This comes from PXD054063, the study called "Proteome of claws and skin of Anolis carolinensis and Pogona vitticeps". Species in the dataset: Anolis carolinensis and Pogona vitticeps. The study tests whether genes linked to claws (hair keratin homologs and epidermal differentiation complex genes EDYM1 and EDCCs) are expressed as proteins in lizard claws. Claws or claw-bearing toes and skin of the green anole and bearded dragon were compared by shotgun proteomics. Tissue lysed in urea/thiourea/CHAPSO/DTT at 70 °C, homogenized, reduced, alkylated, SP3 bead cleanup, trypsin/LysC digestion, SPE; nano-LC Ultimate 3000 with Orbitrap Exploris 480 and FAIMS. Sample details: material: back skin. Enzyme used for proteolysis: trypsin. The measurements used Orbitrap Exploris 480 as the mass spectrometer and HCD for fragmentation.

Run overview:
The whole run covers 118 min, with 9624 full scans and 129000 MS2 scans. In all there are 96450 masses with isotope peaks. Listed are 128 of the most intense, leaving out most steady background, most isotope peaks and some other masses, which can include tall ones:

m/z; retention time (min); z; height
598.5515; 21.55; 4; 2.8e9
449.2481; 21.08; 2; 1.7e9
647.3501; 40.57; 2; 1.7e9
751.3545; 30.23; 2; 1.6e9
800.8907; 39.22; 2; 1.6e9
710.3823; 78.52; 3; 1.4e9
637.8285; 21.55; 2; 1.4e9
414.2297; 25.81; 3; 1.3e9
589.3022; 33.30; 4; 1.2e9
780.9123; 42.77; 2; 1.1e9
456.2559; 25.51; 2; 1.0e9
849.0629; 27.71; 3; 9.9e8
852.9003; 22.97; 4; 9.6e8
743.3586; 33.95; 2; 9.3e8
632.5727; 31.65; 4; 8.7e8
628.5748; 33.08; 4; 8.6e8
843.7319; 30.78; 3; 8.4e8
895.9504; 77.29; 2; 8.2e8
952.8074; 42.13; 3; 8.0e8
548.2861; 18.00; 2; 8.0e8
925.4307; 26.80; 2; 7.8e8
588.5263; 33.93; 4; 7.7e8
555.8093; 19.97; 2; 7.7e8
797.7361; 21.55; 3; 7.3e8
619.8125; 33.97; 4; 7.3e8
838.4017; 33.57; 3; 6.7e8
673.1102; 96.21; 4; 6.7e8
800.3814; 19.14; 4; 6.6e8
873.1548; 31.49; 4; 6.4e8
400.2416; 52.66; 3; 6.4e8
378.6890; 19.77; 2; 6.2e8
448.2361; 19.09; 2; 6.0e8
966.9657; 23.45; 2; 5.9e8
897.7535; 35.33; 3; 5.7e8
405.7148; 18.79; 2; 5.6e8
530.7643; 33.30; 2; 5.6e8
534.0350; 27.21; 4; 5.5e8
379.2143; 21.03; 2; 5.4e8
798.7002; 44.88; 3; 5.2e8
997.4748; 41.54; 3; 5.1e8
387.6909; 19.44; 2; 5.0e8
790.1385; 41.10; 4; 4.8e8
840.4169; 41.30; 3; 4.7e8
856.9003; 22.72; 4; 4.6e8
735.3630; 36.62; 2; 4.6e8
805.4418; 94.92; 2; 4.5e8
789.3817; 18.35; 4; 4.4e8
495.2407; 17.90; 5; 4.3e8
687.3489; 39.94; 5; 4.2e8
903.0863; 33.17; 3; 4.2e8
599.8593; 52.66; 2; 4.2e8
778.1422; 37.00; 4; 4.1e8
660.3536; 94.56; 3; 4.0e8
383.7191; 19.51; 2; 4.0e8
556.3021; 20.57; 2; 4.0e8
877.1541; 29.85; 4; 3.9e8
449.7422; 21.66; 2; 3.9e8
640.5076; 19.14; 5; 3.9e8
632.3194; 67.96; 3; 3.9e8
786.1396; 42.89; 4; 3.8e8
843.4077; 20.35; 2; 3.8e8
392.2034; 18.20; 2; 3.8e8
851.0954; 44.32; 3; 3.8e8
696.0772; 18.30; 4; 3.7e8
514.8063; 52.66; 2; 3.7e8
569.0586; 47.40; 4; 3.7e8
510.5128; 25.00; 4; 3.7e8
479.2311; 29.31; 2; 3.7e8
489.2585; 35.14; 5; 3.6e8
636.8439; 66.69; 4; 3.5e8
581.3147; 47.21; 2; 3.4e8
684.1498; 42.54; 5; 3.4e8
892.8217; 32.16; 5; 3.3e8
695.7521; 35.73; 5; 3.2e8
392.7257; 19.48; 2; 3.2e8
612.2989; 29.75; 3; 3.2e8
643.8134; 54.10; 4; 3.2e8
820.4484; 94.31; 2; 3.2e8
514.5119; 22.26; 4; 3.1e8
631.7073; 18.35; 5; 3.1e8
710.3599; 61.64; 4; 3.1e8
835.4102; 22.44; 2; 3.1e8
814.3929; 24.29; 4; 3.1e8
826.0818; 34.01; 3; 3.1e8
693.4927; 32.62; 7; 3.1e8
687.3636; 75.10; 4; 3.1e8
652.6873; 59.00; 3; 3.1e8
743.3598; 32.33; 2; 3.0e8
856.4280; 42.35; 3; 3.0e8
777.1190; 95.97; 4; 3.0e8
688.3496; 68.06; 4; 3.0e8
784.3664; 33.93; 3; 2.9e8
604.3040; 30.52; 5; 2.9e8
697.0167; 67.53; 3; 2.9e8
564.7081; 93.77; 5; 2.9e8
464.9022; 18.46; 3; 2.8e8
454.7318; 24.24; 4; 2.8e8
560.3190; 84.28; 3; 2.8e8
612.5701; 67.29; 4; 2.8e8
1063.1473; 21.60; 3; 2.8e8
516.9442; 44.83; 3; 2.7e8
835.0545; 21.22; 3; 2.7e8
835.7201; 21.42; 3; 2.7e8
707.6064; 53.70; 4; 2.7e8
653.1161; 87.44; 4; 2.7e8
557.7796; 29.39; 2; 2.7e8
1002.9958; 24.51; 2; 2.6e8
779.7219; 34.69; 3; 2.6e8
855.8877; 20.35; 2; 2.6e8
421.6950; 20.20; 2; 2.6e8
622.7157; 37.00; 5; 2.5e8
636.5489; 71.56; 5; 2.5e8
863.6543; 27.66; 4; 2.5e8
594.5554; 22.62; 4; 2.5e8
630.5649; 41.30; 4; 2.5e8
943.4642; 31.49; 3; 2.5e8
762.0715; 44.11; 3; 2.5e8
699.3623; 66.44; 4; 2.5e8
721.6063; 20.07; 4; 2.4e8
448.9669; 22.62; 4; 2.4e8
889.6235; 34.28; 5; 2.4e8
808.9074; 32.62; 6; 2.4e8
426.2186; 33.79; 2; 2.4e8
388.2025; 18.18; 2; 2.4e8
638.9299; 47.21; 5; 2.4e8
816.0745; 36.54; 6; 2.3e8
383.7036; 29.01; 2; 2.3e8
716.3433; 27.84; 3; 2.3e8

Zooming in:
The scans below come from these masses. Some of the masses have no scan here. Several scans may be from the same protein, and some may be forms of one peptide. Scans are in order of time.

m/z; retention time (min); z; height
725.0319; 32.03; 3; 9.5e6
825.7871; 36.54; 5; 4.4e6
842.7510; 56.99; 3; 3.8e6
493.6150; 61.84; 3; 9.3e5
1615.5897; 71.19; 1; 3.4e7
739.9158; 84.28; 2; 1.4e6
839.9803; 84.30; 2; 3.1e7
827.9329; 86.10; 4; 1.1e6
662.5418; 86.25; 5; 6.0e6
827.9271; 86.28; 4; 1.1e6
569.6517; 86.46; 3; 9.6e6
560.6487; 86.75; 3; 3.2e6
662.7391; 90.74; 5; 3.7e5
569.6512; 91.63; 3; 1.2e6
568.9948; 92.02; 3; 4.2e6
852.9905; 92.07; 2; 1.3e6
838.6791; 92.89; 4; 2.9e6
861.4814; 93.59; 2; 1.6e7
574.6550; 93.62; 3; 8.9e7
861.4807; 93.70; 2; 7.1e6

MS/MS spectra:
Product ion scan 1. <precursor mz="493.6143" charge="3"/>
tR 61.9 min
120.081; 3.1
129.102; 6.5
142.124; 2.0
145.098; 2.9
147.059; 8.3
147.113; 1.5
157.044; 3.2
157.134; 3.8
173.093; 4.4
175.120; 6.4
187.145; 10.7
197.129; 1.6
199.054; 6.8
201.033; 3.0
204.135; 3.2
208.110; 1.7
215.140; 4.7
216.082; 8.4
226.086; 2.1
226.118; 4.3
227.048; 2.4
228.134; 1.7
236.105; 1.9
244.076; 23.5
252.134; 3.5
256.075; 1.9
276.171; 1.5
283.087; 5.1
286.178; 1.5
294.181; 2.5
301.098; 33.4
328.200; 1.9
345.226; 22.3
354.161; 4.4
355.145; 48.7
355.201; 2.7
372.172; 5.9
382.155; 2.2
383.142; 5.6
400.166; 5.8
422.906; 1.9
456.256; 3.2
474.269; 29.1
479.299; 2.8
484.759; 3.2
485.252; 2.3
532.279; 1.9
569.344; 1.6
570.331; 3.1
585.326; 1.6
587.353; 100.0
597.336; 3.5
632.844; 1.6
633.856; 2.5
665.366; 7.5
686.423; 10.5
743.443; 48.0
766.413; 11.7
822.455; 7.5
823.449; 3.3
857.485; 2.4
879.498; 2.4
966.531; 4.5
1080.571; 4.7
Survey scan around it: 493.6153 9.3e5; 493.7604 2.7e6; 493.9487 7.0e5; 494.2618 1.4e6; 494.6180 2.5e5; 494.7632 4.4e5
Assigned peaks:
ion	m/z
y1	147.113
y2	204.135
y4	479.299
y6	665.366
y7	766.413
y8	879.498
y9	966.531
y10	1080.571
y11++	597.336
b2	215.140
b3	286.178
y1-H2O	129.102
y10-NH3++	532.279
b2-H2O	197.129
a2	187.145
imm(F)	120.081
Ranking:
  ITALNSLTGEFKGK | 0.90

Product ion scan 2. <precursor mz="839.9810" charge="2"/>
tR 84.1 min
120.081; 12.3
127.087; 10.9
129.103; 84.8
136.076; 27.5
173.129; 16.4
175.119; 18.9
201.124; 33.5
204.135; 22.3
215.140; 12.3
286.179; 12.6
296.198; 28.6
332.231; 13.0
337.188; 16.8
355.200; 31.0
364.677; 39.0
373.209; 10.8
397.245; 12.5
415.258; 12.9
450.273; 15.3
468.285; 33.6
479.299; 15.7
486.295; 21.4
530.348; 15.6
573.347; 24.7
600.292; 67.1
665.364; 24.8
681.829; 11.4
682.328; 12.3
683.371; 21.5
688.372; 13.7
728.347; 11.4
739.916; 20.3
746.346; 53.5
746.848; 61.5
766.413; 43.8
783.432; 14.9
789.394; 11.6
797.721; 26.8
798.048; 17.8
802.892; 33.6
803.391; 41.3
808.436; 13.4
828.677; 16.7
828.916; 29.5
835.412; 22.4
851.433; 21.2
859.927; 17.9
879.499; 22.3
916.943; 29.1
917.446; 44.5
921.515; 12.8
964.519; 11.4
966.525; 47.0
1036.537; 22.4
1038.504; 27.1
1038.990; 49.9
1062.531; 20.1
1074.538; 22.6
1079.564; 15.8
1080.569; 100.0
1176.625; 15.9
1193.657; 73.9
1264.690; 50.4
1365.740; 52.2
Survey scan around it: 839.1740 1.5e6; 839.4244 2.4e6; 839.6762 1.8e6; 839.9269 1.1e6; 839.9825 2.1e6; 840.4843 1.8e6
Against scan 1, this peptide measures about 200.13 Da heavier. Recurring here: that scan's y2, y4, y6, y7, y8, y9 and y10. Moved by the same mass: scan 1's b2 to 415.258 (b4 here), b3 to 486.295 (b5 here).
Assigned peaks:
ion	m/z
y2	204.135
y3	332.231
y4	479.299
y6	665.364
y7	766.413
y8	879.499
y9	966.525
y10	1080.569
y11	1193.657
y12	1264.690
y13	1365.740
y13++	683.371
y14++	739.916
y15++	783.432
b2	201.124
b4	415.258
b5	486.295
y1-H2O	129.103
y11-NH3	1176.625
b3-H2O	296.198
b4-H2O	397.245
b5-H2O	468.285
a2	173.129
IT internal	215.140
ITA internal	286.179
SITA internal	373.209
imm(F)	120.081
Ranking:
  LSITALNSLTGEFKGK | 0.99

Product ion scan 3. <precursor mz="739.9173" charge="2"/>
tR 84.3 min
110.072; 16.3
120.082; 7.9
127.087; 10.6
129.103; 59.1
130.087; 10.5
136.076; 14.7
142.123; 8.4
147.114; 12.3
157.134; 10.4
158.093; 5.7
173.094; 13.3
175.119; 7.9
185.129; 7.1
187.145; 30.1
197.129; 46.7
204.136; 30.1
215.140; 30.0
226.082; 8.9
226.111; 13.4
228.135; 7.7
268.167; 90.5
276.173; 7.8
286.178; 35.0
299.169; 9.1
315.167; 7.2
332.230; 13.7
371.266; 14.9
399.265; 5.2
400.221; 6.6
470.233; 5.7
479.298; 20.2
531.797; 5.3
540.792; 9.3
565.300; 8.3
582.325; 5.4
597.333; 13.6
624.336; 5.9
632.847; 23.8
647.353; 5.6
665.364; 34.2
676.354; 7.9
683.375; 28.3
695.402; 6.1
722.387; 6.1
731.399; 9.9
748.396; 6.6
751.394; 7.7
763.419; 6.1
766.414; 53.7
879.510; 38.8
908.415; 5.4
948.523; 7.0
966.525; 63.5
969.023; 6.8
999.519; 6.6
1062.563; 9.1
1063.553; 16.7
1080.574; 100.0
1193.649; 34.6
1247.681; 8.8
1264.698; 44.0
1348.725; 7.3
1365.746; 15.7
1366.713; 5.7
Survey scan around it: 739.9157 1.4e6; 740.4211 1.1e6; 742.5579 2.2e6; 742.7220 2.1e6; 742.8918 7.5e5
Same neutral mass as scan 1, in a different charge state, but 22 min later. Shared peaks include that scan's y1, y2, y4, y6, y7, y9, y10 and y11++.
Assigned peaks:
ion	m/z
y1	147.114
y2	204.136
y3	332.230
y4	479.298
y6	665.364
y7	766.414
y9	966.525
y10	1080.574
y10++	540.792
y11	1193.649
y11++	597.333
y12	1264.698
y12++	632.847
y13	1365.746
y13++	683.375
b2	215.140
b3	286.178
b4	399.265
y1-H2O	129.103
y1-NH3	130.087
y6-H2O	647.353
y7-H2O	748.396
y9-H2O	948.523
y10-H2O	1062.563
y10-NH3	1063.553
y12-NH3	1247.681
y12-NH3++	624.336
y13-NH3	1348.725
b2-H2O	197.129
b3-H2O	268.167
b6-H2O	582.325
a2	187.145
a4	371.266
parent-NH3++	731.399
AL-CO internal	157.134
TA internal	173.094
AL internal	185.129
LN internal	228.135
FK internal	276.173
LNS internal	315.167
TALN internal	400.221
imm(F)	120.082
Ranking:
  ITALNSLTGEFKGK | 0.99

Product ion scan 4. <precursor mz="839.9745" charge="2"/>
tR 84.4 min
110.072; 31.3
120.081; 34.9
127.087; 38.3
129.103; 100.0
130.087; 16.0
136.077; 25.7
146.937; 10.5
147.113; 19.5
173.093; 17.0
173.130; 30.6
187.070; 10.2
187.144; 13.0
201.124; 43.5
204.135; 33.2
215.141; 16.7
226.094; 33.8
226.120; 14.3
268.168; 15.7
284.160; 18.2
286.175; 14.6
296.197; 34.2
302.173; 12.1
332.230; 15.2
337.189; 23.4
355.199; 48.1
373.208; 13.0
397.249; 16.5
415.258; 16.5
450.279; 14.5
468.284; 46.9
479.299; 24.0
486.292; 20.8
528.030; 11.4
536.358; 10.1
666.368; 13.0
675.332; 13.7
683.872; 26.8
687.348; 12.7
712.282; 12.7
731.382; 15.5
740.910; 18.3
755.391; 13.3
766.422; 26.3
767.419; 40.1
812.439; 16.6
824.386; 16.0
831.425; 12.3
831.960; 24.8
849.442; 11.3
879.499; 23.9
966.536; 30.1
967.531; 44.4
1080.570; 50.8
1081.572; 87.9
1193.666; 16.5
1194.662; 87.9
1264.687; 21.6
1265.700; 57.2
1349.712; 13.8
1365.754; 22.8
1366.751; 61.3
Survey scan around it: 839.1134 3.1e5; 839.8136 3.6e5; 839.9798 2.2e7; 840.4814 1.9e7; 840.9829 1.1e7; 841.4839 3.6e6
Same precursor as scan 2 and at about the same time. Recurring here: scan 2's y4, y7, y8, y9, y10, y11, y12 and y13.
Assigned peaks:
ion	m/z
y1	147.113
y2	204.135
y3	332.230
y4	479.299
y7	766.422
y8	879.499
y9	966.536
y10	1080.570
y11	1193.666
y12	1264.687
y13	1365.754
b2	201.124
b4	415.258
b5	486.292
y1-H2O	129.103
y1-NH3	130.087
b3-H2O	296.197
b4-H2O	397.249
b5-H2O	468.284
a2	173.130
ITA-H2O internal	268.168
SIT-H2O internal	284.160
ITA internal	286.175
SIT internal	302.173
SITA internal	373.208
imm(F)	120.081
Ranking:
  LSITALNSLTGEFKGK | 0.99

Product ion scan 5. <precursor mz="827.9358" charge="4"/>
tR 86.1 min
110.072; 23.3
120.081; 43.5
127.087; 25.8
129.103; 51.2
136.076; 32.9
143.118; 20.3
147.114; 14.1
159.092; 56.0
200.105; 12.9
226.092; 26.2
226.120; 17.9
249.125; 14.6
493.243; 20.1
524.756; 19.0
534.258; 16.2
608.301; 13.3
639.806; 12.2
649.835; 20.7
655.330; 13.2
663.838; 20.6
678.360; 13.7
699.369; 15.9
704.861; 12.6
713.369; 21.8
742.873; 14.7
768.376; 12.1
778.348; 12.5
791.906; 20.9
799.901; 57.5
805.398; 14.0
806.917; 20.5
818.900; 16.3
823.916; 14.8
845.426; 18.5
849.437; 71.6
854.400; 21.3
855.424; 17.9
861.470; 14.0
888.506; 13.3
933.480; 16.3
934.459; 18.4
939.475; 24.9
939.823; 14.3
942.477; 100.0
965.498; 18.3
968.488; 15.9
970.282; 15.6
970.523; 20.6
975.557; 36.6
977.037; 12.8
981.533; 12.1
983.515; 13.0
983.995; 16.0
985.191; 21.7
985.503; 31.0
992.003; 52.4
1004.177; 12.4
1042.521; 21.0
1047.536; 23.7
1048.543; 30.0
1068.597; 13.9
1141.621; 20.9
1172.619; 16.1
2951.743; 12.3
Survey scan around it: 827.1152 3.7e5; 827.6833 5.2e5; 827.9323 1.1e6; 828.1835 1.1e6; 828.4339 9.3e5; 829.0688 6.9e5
Assigned peaks:
ion	m/z
y1	147.114
y4	493.243
y11++	678.360
y12++	742.873
y13++	799.901
y14++	849.437
y15++	942.477
y16++	992.003
y17++	1048.543
y17+++	699.369
y19++	1172.619
b5	608.301
b11++	663.838
b12++	713.369
b23+++	939.475
b24+++	968.488
y1-H2O	129.103
y15-H2O++	933.480
y16-NH3++	983.515
b9-H2O++	524.756
b11-NH3++	655.330
b12-NH3++	704.861
a2	143.118
TF internal	249.125
imm(H)	110.072
imm(F)	120.081
imm(W)	159.092
Ranking:
  GIWHNDNKTFLVWVNEEDHLRVISMQK | 0.90

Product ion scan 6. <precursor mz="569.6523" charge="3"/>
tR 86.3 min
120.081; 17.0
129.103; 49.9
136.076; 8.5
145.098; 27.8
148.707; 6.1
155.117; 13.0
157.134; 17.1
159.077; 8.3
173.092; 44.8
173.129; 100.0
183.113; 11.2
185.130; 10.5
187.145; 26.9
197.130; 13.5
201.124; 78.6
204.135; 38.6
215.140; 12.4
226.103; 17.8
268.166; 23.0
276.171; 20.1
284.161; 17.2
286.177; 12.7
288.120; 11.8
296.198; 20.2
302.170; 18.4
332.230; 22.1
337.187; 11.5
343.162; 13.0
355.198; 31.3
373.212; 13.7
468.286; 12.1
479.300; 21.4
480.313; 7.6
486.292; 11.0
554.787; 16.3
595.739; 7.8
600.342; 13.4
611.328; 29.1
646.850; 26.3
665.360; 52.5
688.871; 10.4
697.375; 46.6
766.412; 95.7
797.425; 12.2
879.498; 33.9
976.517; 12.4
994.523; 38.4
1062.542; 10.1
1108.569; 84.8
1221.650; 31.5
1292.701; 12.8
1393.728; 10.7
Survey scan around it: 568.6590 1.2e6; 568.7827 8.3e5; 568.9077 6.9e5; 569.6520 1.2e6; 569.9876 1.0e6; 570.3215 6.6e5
Compared with scan 2, this peptide measures about 27.99 Da heavier. The peaks in common include that scan's b2, b5, y2, y3, y4, y6, y7 and y8. Shifted by that mass: that scan's y9 to 994.523, y10 to 1108.569, y11 to 1221.650, y12 to 1292.701, y13 to 1393.728.
Assigned peaks:
ion	m/z
y2	204.135
y3	332.230
y4	479.300
y6	665.360
y7	766.412
y8	879.498
y9	994.523
y10	1108.569
y10++	554.787
y11	1221.650
y11++	611.328
y12	1292.701
y12++	646.850
y13	1393.728
y13++	697.375
y15++	797.425
b2	201.124
b5	486.292
y1-H2O	129.103
y9-H2O	976.517
b2-H2O	183.113
b3-H2O	296.198
b5-H2O	468.286
a2	173.129
TA-CO internal	145.098
AL-CO internal	157.134
TG internal	159.077
TA internal	173.092
AL internal	185.130
IT-CO internal	187.145
IT-H2O internal	197.130
IT internal	215.140
ITA-H2O internal	268.166
FK internal	276.171
SIT-H2O internal	284.161
ITA internal	286.177
TGE internal	288.120
SIT internal	302.170
LNS[Formyl] internal	343.162
SITA internal	373.212
imm(F)	120.081
Ranking:
  LSITALNS[Formyl]LTGEFKGK | 0.90

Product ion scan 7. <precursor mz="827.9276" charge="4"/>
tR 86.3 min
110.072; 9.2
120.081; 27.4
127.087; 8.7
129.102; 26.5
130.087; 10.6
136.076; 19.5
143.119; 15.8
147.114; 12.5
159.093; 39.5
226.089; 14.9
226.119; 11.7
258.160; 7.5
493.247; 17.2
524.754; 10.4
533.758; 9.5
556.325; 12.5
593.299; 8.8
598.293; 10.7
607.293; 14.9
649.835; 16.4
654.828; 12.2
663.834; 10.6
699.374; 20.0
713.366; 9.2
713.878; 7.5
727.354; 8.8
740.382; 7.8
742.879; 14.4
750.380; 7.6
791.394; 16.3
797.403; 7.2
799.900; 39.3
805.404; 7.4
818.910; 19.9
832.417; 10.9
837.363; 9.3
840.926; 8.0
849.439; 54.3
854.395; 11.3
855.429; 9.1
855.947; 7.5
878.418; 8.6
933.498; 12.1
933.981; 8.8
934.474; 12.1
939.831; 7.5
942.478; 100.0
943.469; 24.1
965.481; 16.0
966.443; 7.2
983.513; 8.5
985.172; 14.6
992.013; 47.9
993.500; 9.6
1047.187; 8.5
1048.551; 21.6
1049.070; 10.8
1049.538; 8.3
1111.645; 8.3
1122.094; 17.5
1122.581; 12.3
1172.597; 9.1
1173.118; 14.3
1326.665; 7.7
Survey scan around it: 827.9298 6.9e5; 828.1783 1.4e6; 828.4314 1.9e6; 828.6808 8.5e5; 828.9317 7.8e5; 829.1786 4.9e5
Same precursor as scan 5 and at about the same time. The peaks in common include that scan's y12++, y13++, y14++, y15++, y16++, y17++, y17+++ and y19++.
Assigned peaks:
ion	m/z
y1	147.114
y4	493.247
y9	1111.645
y9++	556.325
y12++	742.879
y13++	799.900
y14++	849.439
y15++	942.478
y16++	992.013
y17++	1048.551
y17+++	699.374
y18++	1122.094
y19++	1172.597
b7	837.363
b9++	533.758
b10++	607.293
b11	1326.665
b11++	663.834
b12++	713.366
b14++	855.947
y1-H2O	129.102
y1-NH3	130.087
y13-NH3++	791.394
y14-NH3++	840.926
y16-NH3++	983.513
b9-H2O++	524.754
b10-H2O++	598.293
b11-H2O++	654.828
b13-H2O++	797.403
a2	143.119
imm(H)	110.072
imm(F)	120.081
imm(W)	159.093
Ranking:
  GIWHNDNKTFLVWVNEEDHLRVISMQK | 0.90

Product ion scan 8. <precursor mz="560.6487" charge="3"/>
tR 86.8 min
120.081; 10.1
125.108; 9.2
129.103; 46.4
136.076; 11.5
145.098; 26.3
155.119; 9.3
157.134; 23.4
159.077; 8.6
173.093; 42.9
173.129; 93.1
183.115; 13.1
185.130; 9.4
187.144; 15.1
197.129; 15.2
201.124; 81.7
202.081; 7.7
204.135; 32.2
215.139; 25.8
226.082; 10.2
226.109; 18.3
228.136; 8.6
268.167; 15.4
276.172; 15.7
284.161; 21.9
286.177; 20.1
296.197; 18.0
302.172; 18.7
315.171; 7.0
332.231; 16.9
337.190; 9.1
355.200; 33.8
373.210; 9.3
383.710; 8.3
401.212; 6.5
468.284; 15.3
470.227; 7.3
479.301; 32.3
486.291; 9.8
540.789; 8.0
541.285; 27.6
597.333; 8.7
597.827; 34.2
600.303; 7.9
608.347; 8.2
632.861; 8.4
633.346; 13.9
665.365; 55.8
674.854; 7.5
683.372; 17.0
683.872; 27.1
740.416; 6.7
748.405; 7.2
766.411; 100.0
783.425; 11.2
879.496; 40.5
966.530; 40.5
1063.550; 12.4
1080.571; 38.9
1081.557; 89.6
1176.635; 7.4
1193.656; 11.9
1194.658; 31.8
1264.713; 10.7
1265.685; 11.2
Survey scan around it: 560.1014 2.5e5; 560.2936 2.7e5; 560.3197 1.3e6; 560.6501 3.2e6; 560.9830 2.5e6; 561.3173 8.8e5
Compared with scan 2, the neutral mass is about 0.98 Da heavier. Shared peaks include scan 2's b5, y2, y3, y4, y6, y7, y8 and y9. Shifted by that mass, divided by the ion's charge: scan 2's y10 to 1081.557, y11 to 1194.658, y12 to 1265.685, y13++ to 683.872, y14++ to 740.416.
Assigned peaks:
ion	m/z
y2	204.135
y3	332.231
y4	479.301
y5	608.347
y6	665.365
y7	766.411
y7++	383.710
y8	879.496
y9	966.530
y10	1081.557
y10++	541.285
y11	1194.658
y11++	597.827
y12	1265.685
y12++	633.346
y13++	683.872
y14++	740.416
b2	201.124
b5	486.291
y1-H2O	129.103
y7-H2O	748.405
y10-H2O	1063.550
y11-H2O	1176.635
y13-H2O++	674.854
b2-H2O	183.115
b3-H2O	296.197
b5-H2O	468.284
b8-H2O	783.425
a2	173.129
TA-CO internal	145.098
AL-CO internal	157.134
TG internal	159.077
TA internal	173.093
AL internal	185.130
IT-CO internal	187.144
IT-H2O internal	197.129
IT internal	215.139
ITA-H2O internal	268.167
FK internal	276.172
SIT-H2O internal	284.161
ITA internal	286.177
SIT internal	302.172
SITA internal	373.210
imm(F)	120.081
Ranking:
  LSITALN[Deamidated]SLTGEFKGK | 0.98

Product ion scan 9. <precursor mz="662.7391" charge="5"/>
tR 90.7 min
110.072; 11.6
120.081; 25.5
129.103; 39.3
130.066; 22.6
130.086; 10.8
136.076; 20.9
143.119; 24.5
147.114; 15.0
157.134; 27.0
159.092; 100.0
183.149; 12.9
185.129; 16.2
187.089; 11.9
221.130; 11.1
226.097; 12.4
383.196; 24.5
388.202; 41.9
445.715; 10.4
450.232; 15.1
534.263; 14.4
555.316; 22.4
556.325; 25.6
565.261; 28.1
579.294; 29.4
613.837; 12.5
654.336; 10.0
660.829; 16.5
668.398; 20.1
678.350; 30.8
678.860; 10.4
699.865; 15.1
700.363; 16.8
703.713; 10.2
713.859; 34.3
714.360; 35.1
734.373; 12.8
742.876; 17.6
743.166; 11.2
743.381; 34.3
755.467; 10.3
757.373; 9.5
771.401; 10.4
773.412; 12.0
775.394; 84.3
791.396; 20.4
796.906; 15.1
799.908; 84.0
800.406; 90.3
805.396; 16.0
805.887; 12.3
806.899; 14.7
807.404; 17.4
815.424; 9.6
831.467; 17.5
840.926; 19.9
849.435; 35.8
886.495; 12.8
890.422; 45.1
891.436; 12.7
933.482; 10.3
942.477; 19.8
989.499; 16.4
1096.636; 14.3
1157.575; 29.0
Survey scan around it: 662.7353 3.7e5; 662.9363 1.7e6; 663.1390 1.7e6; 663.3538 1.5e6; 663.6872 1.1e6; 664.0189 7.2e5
Assigned peaks:
ion	m/z
y1	147.114
y9++	556.325
y10++	613.837
y11++	678.350
y12++	742.876
y13++	799.908
y14++	849.435
y15++	942.477
b12++	713.859
b13++	806.899
y1-H2O	129.103
y1-NH3	130.086
y3-H2O	388.202
y12-NH3++	734.373
y13-NH3++	791.396
y14-NH3++	840.926
y15-H2O++	933.482
a2	143.119
imm(H)	110.072
imm(F)	120.081
imm(W)	159.092
b12++ iso1	714.360
y13++ iso1	800.406
b13++ iso1	807.404
Ranking:
  GIWHN[Deamidated]DNKTFLVWVNEEDHLRVISMQK | 0.40
  GIWHNDN[Deamidated]KTFLVWVNEEDHLRVISMQK | 0.40

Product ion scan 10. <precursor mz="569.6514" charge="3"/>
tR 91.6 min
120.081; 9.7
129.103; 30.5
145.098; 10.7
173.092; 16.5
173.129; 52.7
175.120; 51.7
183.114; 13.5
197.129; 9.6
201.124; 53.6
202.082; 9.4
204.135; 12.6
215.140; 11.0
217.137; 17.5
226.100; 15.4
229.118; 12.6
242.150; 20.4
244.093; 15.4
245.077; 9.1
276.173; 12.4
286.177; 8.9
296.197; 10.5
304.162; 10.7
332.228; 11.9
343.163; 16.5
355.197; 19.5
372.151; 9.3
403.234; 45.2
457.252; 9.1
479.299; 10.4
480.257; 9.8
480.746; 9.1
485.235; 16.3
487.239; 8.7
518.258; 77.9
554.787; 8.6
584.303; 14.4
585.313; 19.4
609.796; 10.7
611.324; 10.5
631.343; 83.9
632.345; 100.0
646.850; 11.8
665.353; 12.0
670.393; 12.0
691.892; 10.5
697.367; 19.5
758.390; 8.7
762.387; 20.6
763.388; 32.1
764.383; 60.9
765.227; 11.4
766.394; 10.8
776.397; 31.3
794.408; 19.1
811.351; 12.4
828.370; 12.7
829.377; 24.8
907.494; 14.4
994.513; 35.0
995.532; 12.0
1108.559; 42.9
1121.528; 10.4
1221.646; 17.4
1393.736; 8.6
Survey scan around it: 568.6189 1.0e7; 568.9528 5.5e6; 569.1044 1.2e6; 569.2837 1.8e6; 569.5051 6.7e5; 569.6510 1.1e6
Same precursor as scan 6, but 5 min later. A modification may sit on another residue here, which would move the fragments between the two sites. Shared peaks include scan 6's y9, y10, y10++, y11, y11++, y12++, y13 and y13++.
Assigned peaks:
ion	m/z
y2	204.135
y3	332.228
y4	479.299
y6	665.353
y7	794.408
y8	907.494
y9	994.513
y10	1108.559
y10++	554.787
y11	1221.646
y11++	611.324
y12++	646.850
y13	1393.736
y13++	697.367
b2	201.124
y1-H2O	129.103
y7-H2O	776.397
b2-H2O	183.114
b3-H2O	296.197
a2	173.129
ITA internal	286.177
imm(F)	120.081
Ranking:
  LSITALNSLT[Formyl]GEFKGK | 0.90

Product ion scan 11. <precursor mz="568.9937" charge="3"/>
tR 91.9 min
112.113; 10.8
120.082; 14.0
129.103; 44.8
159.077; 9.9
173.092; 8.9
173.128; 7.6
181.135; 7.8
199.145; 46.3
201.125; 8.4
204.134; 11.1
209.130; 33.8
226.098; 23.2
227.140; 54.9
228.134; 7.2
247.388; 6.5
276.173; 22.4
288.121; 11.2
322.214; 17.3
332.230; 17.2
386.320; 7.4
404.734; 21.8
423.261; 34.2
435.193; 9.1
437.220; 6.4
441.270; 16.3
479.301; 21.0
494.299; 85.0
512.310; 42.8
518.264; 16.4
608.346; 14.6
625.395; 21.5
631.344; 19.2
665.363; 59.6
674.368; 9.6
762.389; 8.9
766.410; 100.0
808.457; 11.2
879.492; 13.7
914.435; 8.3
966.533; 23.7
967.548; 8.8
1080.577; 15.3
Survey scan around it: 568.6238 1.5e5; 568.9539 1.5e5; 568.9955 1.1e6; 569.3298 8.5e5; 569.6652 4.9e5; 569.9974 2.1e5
Relative to scan 2, this peptide measures about 26.01 Da heavier. Shared peaks include that scan's y2, y3, y4, y6, y7, y8, y9 and y10. Moved by the same mass: that scan's b2 to 227.140, b4 to 441.270, b5 to 512.310.
Assigned peaks:
ion	m/z
y2	204.134
y3	332.230
y4	479.301
y5	608.346
y6	665.363
y7	766.410
y8	879.492
y9	966.533
y10	1080.577
b2	227.140
b4	441.270
b5	512.310
b6	625.395
y1-H2O	129.103
y13-H2O++	674.368
b2-H2O	209.130
b3-H2O	322.214
b4-H2O	423.261
b5-H2O	494.299
b8-H2O	808.457
a1	112.113
a2	199.145
TG internal	159.077
TA internal	173.092
SI-CO internal	173.128
SI internal	201.125
LN internal	228.134
FK internal	276.173
TGE internal	288.121
imm(F)	120.082
Ranking:
  [Delta:H(2)C(2)]-LSITALNSLTGEFKGK | 0.90

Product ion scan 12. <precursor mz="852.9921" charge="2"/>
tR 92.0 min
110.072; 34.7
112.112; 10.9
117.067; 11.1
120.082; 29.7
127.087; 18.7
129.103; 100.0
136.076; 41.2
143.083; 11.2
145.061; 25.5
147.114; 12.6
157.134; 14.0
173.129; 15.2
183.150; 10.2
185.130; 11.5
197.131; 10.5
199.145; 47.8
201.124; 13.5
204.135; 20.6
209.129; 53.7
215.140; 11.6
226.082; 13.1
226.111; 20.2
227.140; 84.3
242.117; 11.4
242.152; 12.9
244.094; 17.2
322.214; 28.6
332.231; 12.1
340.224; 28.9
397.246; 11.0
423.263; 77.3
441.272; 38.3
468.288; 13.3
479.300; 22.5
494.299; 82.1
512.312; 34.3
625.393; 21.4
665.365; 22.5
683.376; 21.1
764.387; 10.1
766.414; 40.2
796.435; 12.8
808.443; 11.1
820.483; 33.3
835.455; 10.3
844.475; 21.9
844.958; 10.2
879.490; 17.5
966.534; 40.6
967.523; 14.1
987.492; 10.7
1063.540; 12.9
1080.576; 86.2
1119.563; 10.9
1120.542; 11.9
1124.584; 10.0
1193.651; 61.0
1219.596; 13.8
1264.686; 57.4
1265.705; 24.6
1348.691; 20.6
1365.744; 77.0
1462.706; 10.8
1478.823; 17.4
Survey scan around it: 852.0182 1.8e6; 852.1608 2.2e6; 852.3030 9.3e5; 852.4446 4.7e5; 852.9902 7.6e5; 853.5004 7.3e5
Same neutral mass as scan 11, in a different charge state and at about the same time. Shared peaks include scan 11's y2, y3, y4, y6, y7, y8, y9 and y10.
Assigned peaks:
ion	m/z
y1	147.114
y2	204.135
y3	332.231
y4	479.300
y6	665.365
y7	766.414
y8	879.490
y9	966.534
y10	1080.576
y11	1193.651
y12	1264.686
y13	1365.744
y13++	683.376
y14	1478.823
b2	227.140
b3	340.224
b4	441.272
b5	512.312
b6	625.393
y1-H2O	129.103
y10-NH3	1063.540
b2-H2O	209.129
b3-H2O	322.214
b4-H2O	423.263
b5-H2O	494.299
a1	112.112
a2	199.145
parent-NH3++	844.475
AL-CO internal	157.134
SI-CO internal	173.129
AL internal	185.130
IT-H2O internal	197.131
SI internal	201.124
IT internal	215.140
imm(F)	120.082
Ranking:
  [Delta:H(2)C(2)]-LSITALNSLTGEFKGK | 0.85

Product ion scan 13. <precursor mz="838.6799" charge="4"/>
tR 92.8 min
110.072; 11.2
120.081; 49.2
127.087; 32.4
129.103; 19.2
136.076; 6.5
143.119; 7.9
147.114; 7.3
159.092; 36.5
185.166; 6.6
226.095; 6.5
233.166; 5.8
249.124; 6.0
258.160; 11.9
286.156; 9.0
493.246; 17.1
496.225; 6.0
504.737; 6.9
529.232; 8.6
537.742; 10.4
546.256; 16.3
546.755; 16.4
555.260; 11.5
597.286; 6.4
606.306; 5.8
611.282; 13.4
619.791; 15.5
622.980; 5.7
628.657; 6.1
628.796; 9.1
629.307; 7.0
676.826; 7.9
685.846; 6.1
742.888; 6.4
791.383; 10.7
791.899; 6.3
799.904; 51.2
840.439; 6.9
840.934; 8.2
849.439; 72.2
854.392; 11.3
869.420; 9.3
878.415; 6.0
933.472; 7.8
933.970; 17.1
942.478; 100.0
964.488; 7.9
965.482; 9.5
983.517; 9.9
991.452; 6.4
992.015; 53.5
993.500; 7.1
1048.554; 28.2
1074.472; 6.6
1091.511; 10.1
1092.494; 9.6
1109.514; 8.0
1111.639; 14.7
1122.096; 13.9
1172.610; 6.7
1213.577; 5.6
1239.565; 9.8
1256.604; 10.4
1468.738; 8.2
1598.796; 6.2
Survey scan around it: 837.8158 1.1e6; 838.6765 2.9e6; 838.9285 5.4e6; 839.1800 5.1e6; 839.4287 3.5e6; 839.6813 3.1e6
Assigned peaks:
ion	m/z
y1	147.114
y4	493.246
y9	1111.639
y12++	742.888
y13	1598.796
y13++	799.904
y14++	849.439
y15++	942.478
y15+++	628.657
y16++	992.015
y17++	1048.554
y18++	1122.096
y19++	1172.610
b8++	504.737
b9	1109.514
b9++	555.260
b10++	628.796
b12	1468.738
y1-H2O	129.103
y13-NH3++	791.383
y14-H2O++	840.439
y14-NH3++	840.934
y15-H2O++	933.472
y15-NH3++	933.970
b8-NH3	991.452
b8-NH3++	496.225
b9-H2O	1091.511
b9-NH3	1092.494
b9-H2O++	546.256
b9-NH3++	546.755
b10-NH3	1239.565
b10-H2O++	619.791
b11-NH3++	676.826
a2	143.119
TF internal	249.124
VW-CO internal	258.160
VW internal	286.156
imm(H)	110.072
imm(F)	120.081
imm(W)	159.092
Ranking:
  GIWHNDNK[Carbamyl]TFLVWVNEEDHLRVISMQK | 0.40

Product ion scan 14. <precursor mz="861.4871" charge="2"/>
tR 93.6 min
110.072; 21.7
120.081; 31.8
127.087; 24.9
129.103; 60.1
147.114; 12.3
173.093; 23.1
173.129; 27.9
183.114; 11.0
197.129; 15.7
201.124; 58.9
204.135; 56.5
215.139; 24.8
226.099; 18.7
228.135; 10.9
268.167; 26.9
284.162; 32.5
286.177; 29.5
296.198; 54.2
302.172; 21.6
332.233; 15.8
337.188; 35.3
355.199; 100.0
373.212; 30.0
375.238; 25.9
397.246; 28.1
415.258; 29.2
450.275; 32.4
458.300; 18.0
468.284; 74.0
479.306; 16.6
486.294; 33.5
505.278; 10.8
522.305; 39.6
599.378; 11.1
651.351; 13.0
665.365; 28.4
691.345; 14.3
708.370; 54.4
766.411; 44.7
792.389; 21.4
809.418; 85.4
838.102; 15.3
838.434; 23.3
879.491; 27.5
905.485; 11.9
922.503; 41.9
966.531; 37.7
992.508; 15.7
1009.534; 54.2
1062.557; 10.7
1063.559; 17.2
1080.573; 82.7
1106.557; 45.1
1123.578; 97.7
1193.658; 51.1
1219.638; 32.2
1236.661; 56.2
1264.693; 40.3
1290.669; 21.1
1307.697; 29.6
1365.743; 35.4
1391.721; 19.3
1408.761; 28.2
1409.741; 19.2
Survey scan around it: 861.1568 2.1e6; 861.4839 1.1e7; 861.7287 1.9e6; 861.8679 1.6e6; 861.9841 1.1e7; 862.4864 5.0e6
Compared with scan 2, the neutral mass is about 43.01 Da heavier. Shared peaks include that scan's b2, b4, b5 and y2. Shifted by that mass: scan 2's y3 to 375.238, y4 to 522.305, y6 to 708.370, y7 to 809.418, y8 to 922.503.
Assigned peaks:
ion	m/z
y1	147.114
y2	204.135
y3	375.238
y4	522.305
y5	651.351
y6	708.370
y7	809.418
y8	922.503
y9	1009.534
y10	1123.578
y11	1236.661
y12	1307.697
b2	201.124
b4	415.258
b5	486.294
b6	599.378
y1-H2O	129.103
y6-NH3	691.345
y7-NH3	792.389
y9-NH3	992.508
y10-NH3	1106.557
y11-NH3	1219.638
y12-NH3	1290.669
y13-NH3	1391.721
b2-H2O	183.114
b3-H2O	296.198
b4-H2O	397.246
b5-H2O	468.284
a2	173.129
a5	458.300
TA internal	173.093
IT-H2O internal	197.129
IT internal	215.139
LN internal	228.135
ITA-H2O internal	268.167
SIT-H2O internal	284.162
ITA internal	286.177
SIT internal	302.172
SITA internal	373.212
imm(F)	120.081
Ranking:
  LSITALNSLTGEFK[Carbamyl]GK | 0.90

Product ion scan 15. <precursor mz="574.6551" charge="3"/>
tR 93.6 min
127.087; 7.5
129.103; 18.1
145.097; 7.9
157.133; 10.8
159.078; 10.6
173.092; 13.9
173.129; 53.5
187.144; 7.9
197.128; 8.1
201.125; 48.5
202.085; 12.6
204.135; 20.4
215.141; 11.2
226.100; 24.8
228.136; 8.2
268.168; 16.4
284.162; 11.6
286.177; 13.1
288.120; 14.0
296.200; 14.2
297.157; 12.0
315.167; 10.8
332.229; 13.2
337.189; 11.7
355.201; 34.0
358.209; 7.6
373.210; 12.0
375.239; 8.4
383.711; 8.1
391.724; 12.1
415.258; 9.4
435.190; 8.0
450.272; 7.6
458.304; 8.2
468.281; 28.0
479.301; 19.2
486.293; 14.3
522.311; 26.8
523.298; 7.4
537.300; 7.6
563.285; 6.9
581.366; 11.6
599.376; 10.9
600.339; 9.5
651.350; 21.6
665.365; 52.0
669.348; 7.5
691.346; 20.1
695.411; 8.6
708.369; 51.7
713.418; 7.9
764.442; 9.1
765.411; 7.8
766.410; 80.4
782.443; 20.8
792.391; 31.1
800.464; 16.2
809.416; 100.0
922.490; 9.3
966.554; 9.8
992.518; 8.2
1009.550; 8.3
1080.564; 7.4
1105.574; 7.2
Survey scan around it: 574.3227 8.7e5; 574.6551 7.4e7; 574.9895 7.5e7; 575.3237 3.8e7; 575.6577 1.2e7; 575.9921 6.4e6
Same neutral mass as scan 14, at another charge and at about the same time. Shared peaks include that scan's y2, y3, y4, y5, y6, y7, y8 and y9.
Assigned peaks:
ion	m/z
y2	204.135
y3	375.239
y4	522.311
y5	651.350
y6	708.369
y7	809.416
y8	922.490
y9	1009.550
b2	201.125
b4	415.258
b5	486.293
b6	599.376
b7	713.418
b8	800.464
y1-H2O	129.103
y3-NH3	358.209
y6-NH3	691.346
y7-NH3	792.391
y9-NH3	992.518
y10-H2O	1105.574
b3-H2O	296.200
b5-H2O	468.281
b6-H2O	581.366
b7-H2O	695.411
b8-H2O	782.443
a2	173.129
TA-CO internal	145.097
TG internal	159.078
TA internal	173.092
IT-CO internal	187.144
IT-H2O internal	197.128
NS internal	202.085
IT internal	215.141
LN internal	228.136
ITA-H2O internal	268.168
ITA internal	286.177
TGE internal	288.120
LNS-H2O internal	297.157
LNS internal	315.167
SITA internal	373.210
TGEF internal	435.190
Ranking:
  LSITALNSLTGEFK[Carbamyl]GK | 0.90

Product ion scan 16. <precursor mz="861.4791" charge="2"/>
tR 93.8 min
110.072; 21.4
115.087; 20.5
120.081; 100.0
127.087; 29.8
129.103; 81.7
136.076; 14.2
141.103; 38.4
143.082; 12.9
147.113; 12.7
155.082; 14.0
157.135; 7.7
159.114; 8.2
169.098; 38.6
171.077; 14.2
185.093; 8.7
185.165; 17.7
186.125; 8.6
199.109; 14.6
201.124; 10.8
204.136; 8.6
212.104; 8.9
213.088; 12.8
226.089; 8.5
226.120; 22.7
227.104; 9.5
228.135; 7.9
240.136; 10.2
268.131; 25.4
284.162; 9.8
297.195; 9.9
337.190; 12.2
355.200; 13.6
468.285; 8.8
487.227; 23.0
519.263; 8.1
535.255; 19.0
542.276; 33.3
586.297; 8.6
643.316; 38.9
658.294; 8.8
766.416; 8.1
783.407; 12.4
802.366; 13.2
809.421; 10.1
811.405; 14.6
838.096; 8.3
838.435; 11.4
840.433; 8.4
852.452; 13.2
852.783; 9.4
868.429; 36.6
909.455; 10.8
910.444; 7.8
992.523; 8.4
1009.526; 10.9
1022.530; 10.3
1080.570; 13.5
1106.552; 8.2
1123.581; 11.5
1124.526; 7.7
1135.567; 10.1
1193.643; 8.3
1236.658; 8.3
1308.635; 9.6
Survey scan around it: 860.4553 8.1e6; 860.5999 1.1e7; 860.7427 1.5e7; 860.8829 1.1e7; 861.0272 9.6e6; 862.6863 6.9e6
Same neutral mass and time as scan 14, whose b2, y2, y7, y9, y10 and y11 are here too. So it is probably the same peptide, although on its own this scan gives no match.
Assigned peaks: none
Ranking: not identified

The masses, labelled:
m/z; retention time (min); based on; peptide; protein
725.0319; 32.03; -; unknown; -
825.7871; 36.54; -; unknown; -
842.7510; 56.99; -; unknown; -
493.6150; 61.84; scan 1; ITALNSLTGEFKGK; CKM
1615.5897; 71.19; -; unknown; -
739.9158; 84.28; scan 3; ITALNSLTGEFKGK; CKM
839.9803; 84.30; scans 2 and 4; LSITALNSLTGEFKGK; CKM
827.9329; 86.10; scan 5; GIWHNDNKTFLVWVNEEDHLRVISMQK; CKM
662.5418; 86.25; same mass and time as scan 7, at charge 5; GIWHNDNKTFLVWVNEEDHLRVISMQK; CKM
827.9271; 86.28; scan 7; GIWHNDNKTFLVWVNEEDHLRVISMQK; CKM
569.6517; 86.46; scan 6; LSITALNS[Formyl]LTGEFKGK; CKM
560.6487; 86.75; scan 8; LSITALN[Deamidated]SLTGEFKGK; CKM
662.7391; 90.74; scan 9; GIWHN[Deamidated]DNKTFLVWVNEEDHLRVISMQK (only a guess); CKM, if the peptide is right
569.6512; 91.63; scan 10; LSITALNSLT[Formyl]GEFKGK; CKM
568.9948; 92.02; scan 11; [Delta:H(2)C(2)]-LSITALNSLTGEFKGK; CKM
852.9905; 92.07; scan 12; [Delta:H(2)C(2)]-LSITALNSLTGEFKGK; CKM
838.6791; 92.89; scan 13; GIWHNDNK[Carbamyl]TFLVWVNEEDHLRVISMQK (only a guess); CKM, if the peptide is right
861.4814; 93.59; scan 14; LSITALNSLTGEFK[Carbamyl]GK; CKM
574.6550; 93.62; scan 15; LSITALNSLTGEFK[Carbamyl]GK; CKM
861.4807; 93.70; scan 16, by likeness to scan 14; LSITALNSLTGEFK[Carbamyl]GK; CKM

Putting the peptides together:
- Scans 1, 2, 3, 4, 5, 6, 7, 8, 10, 11, 12, 14 and 15: 3 peptides of Creatine kinase M-type (CKM, A0A6J0T6F6). These scans cover residues 157-172 and 216-242 of its 381 residues. Scans 9 and 13 may belong here too.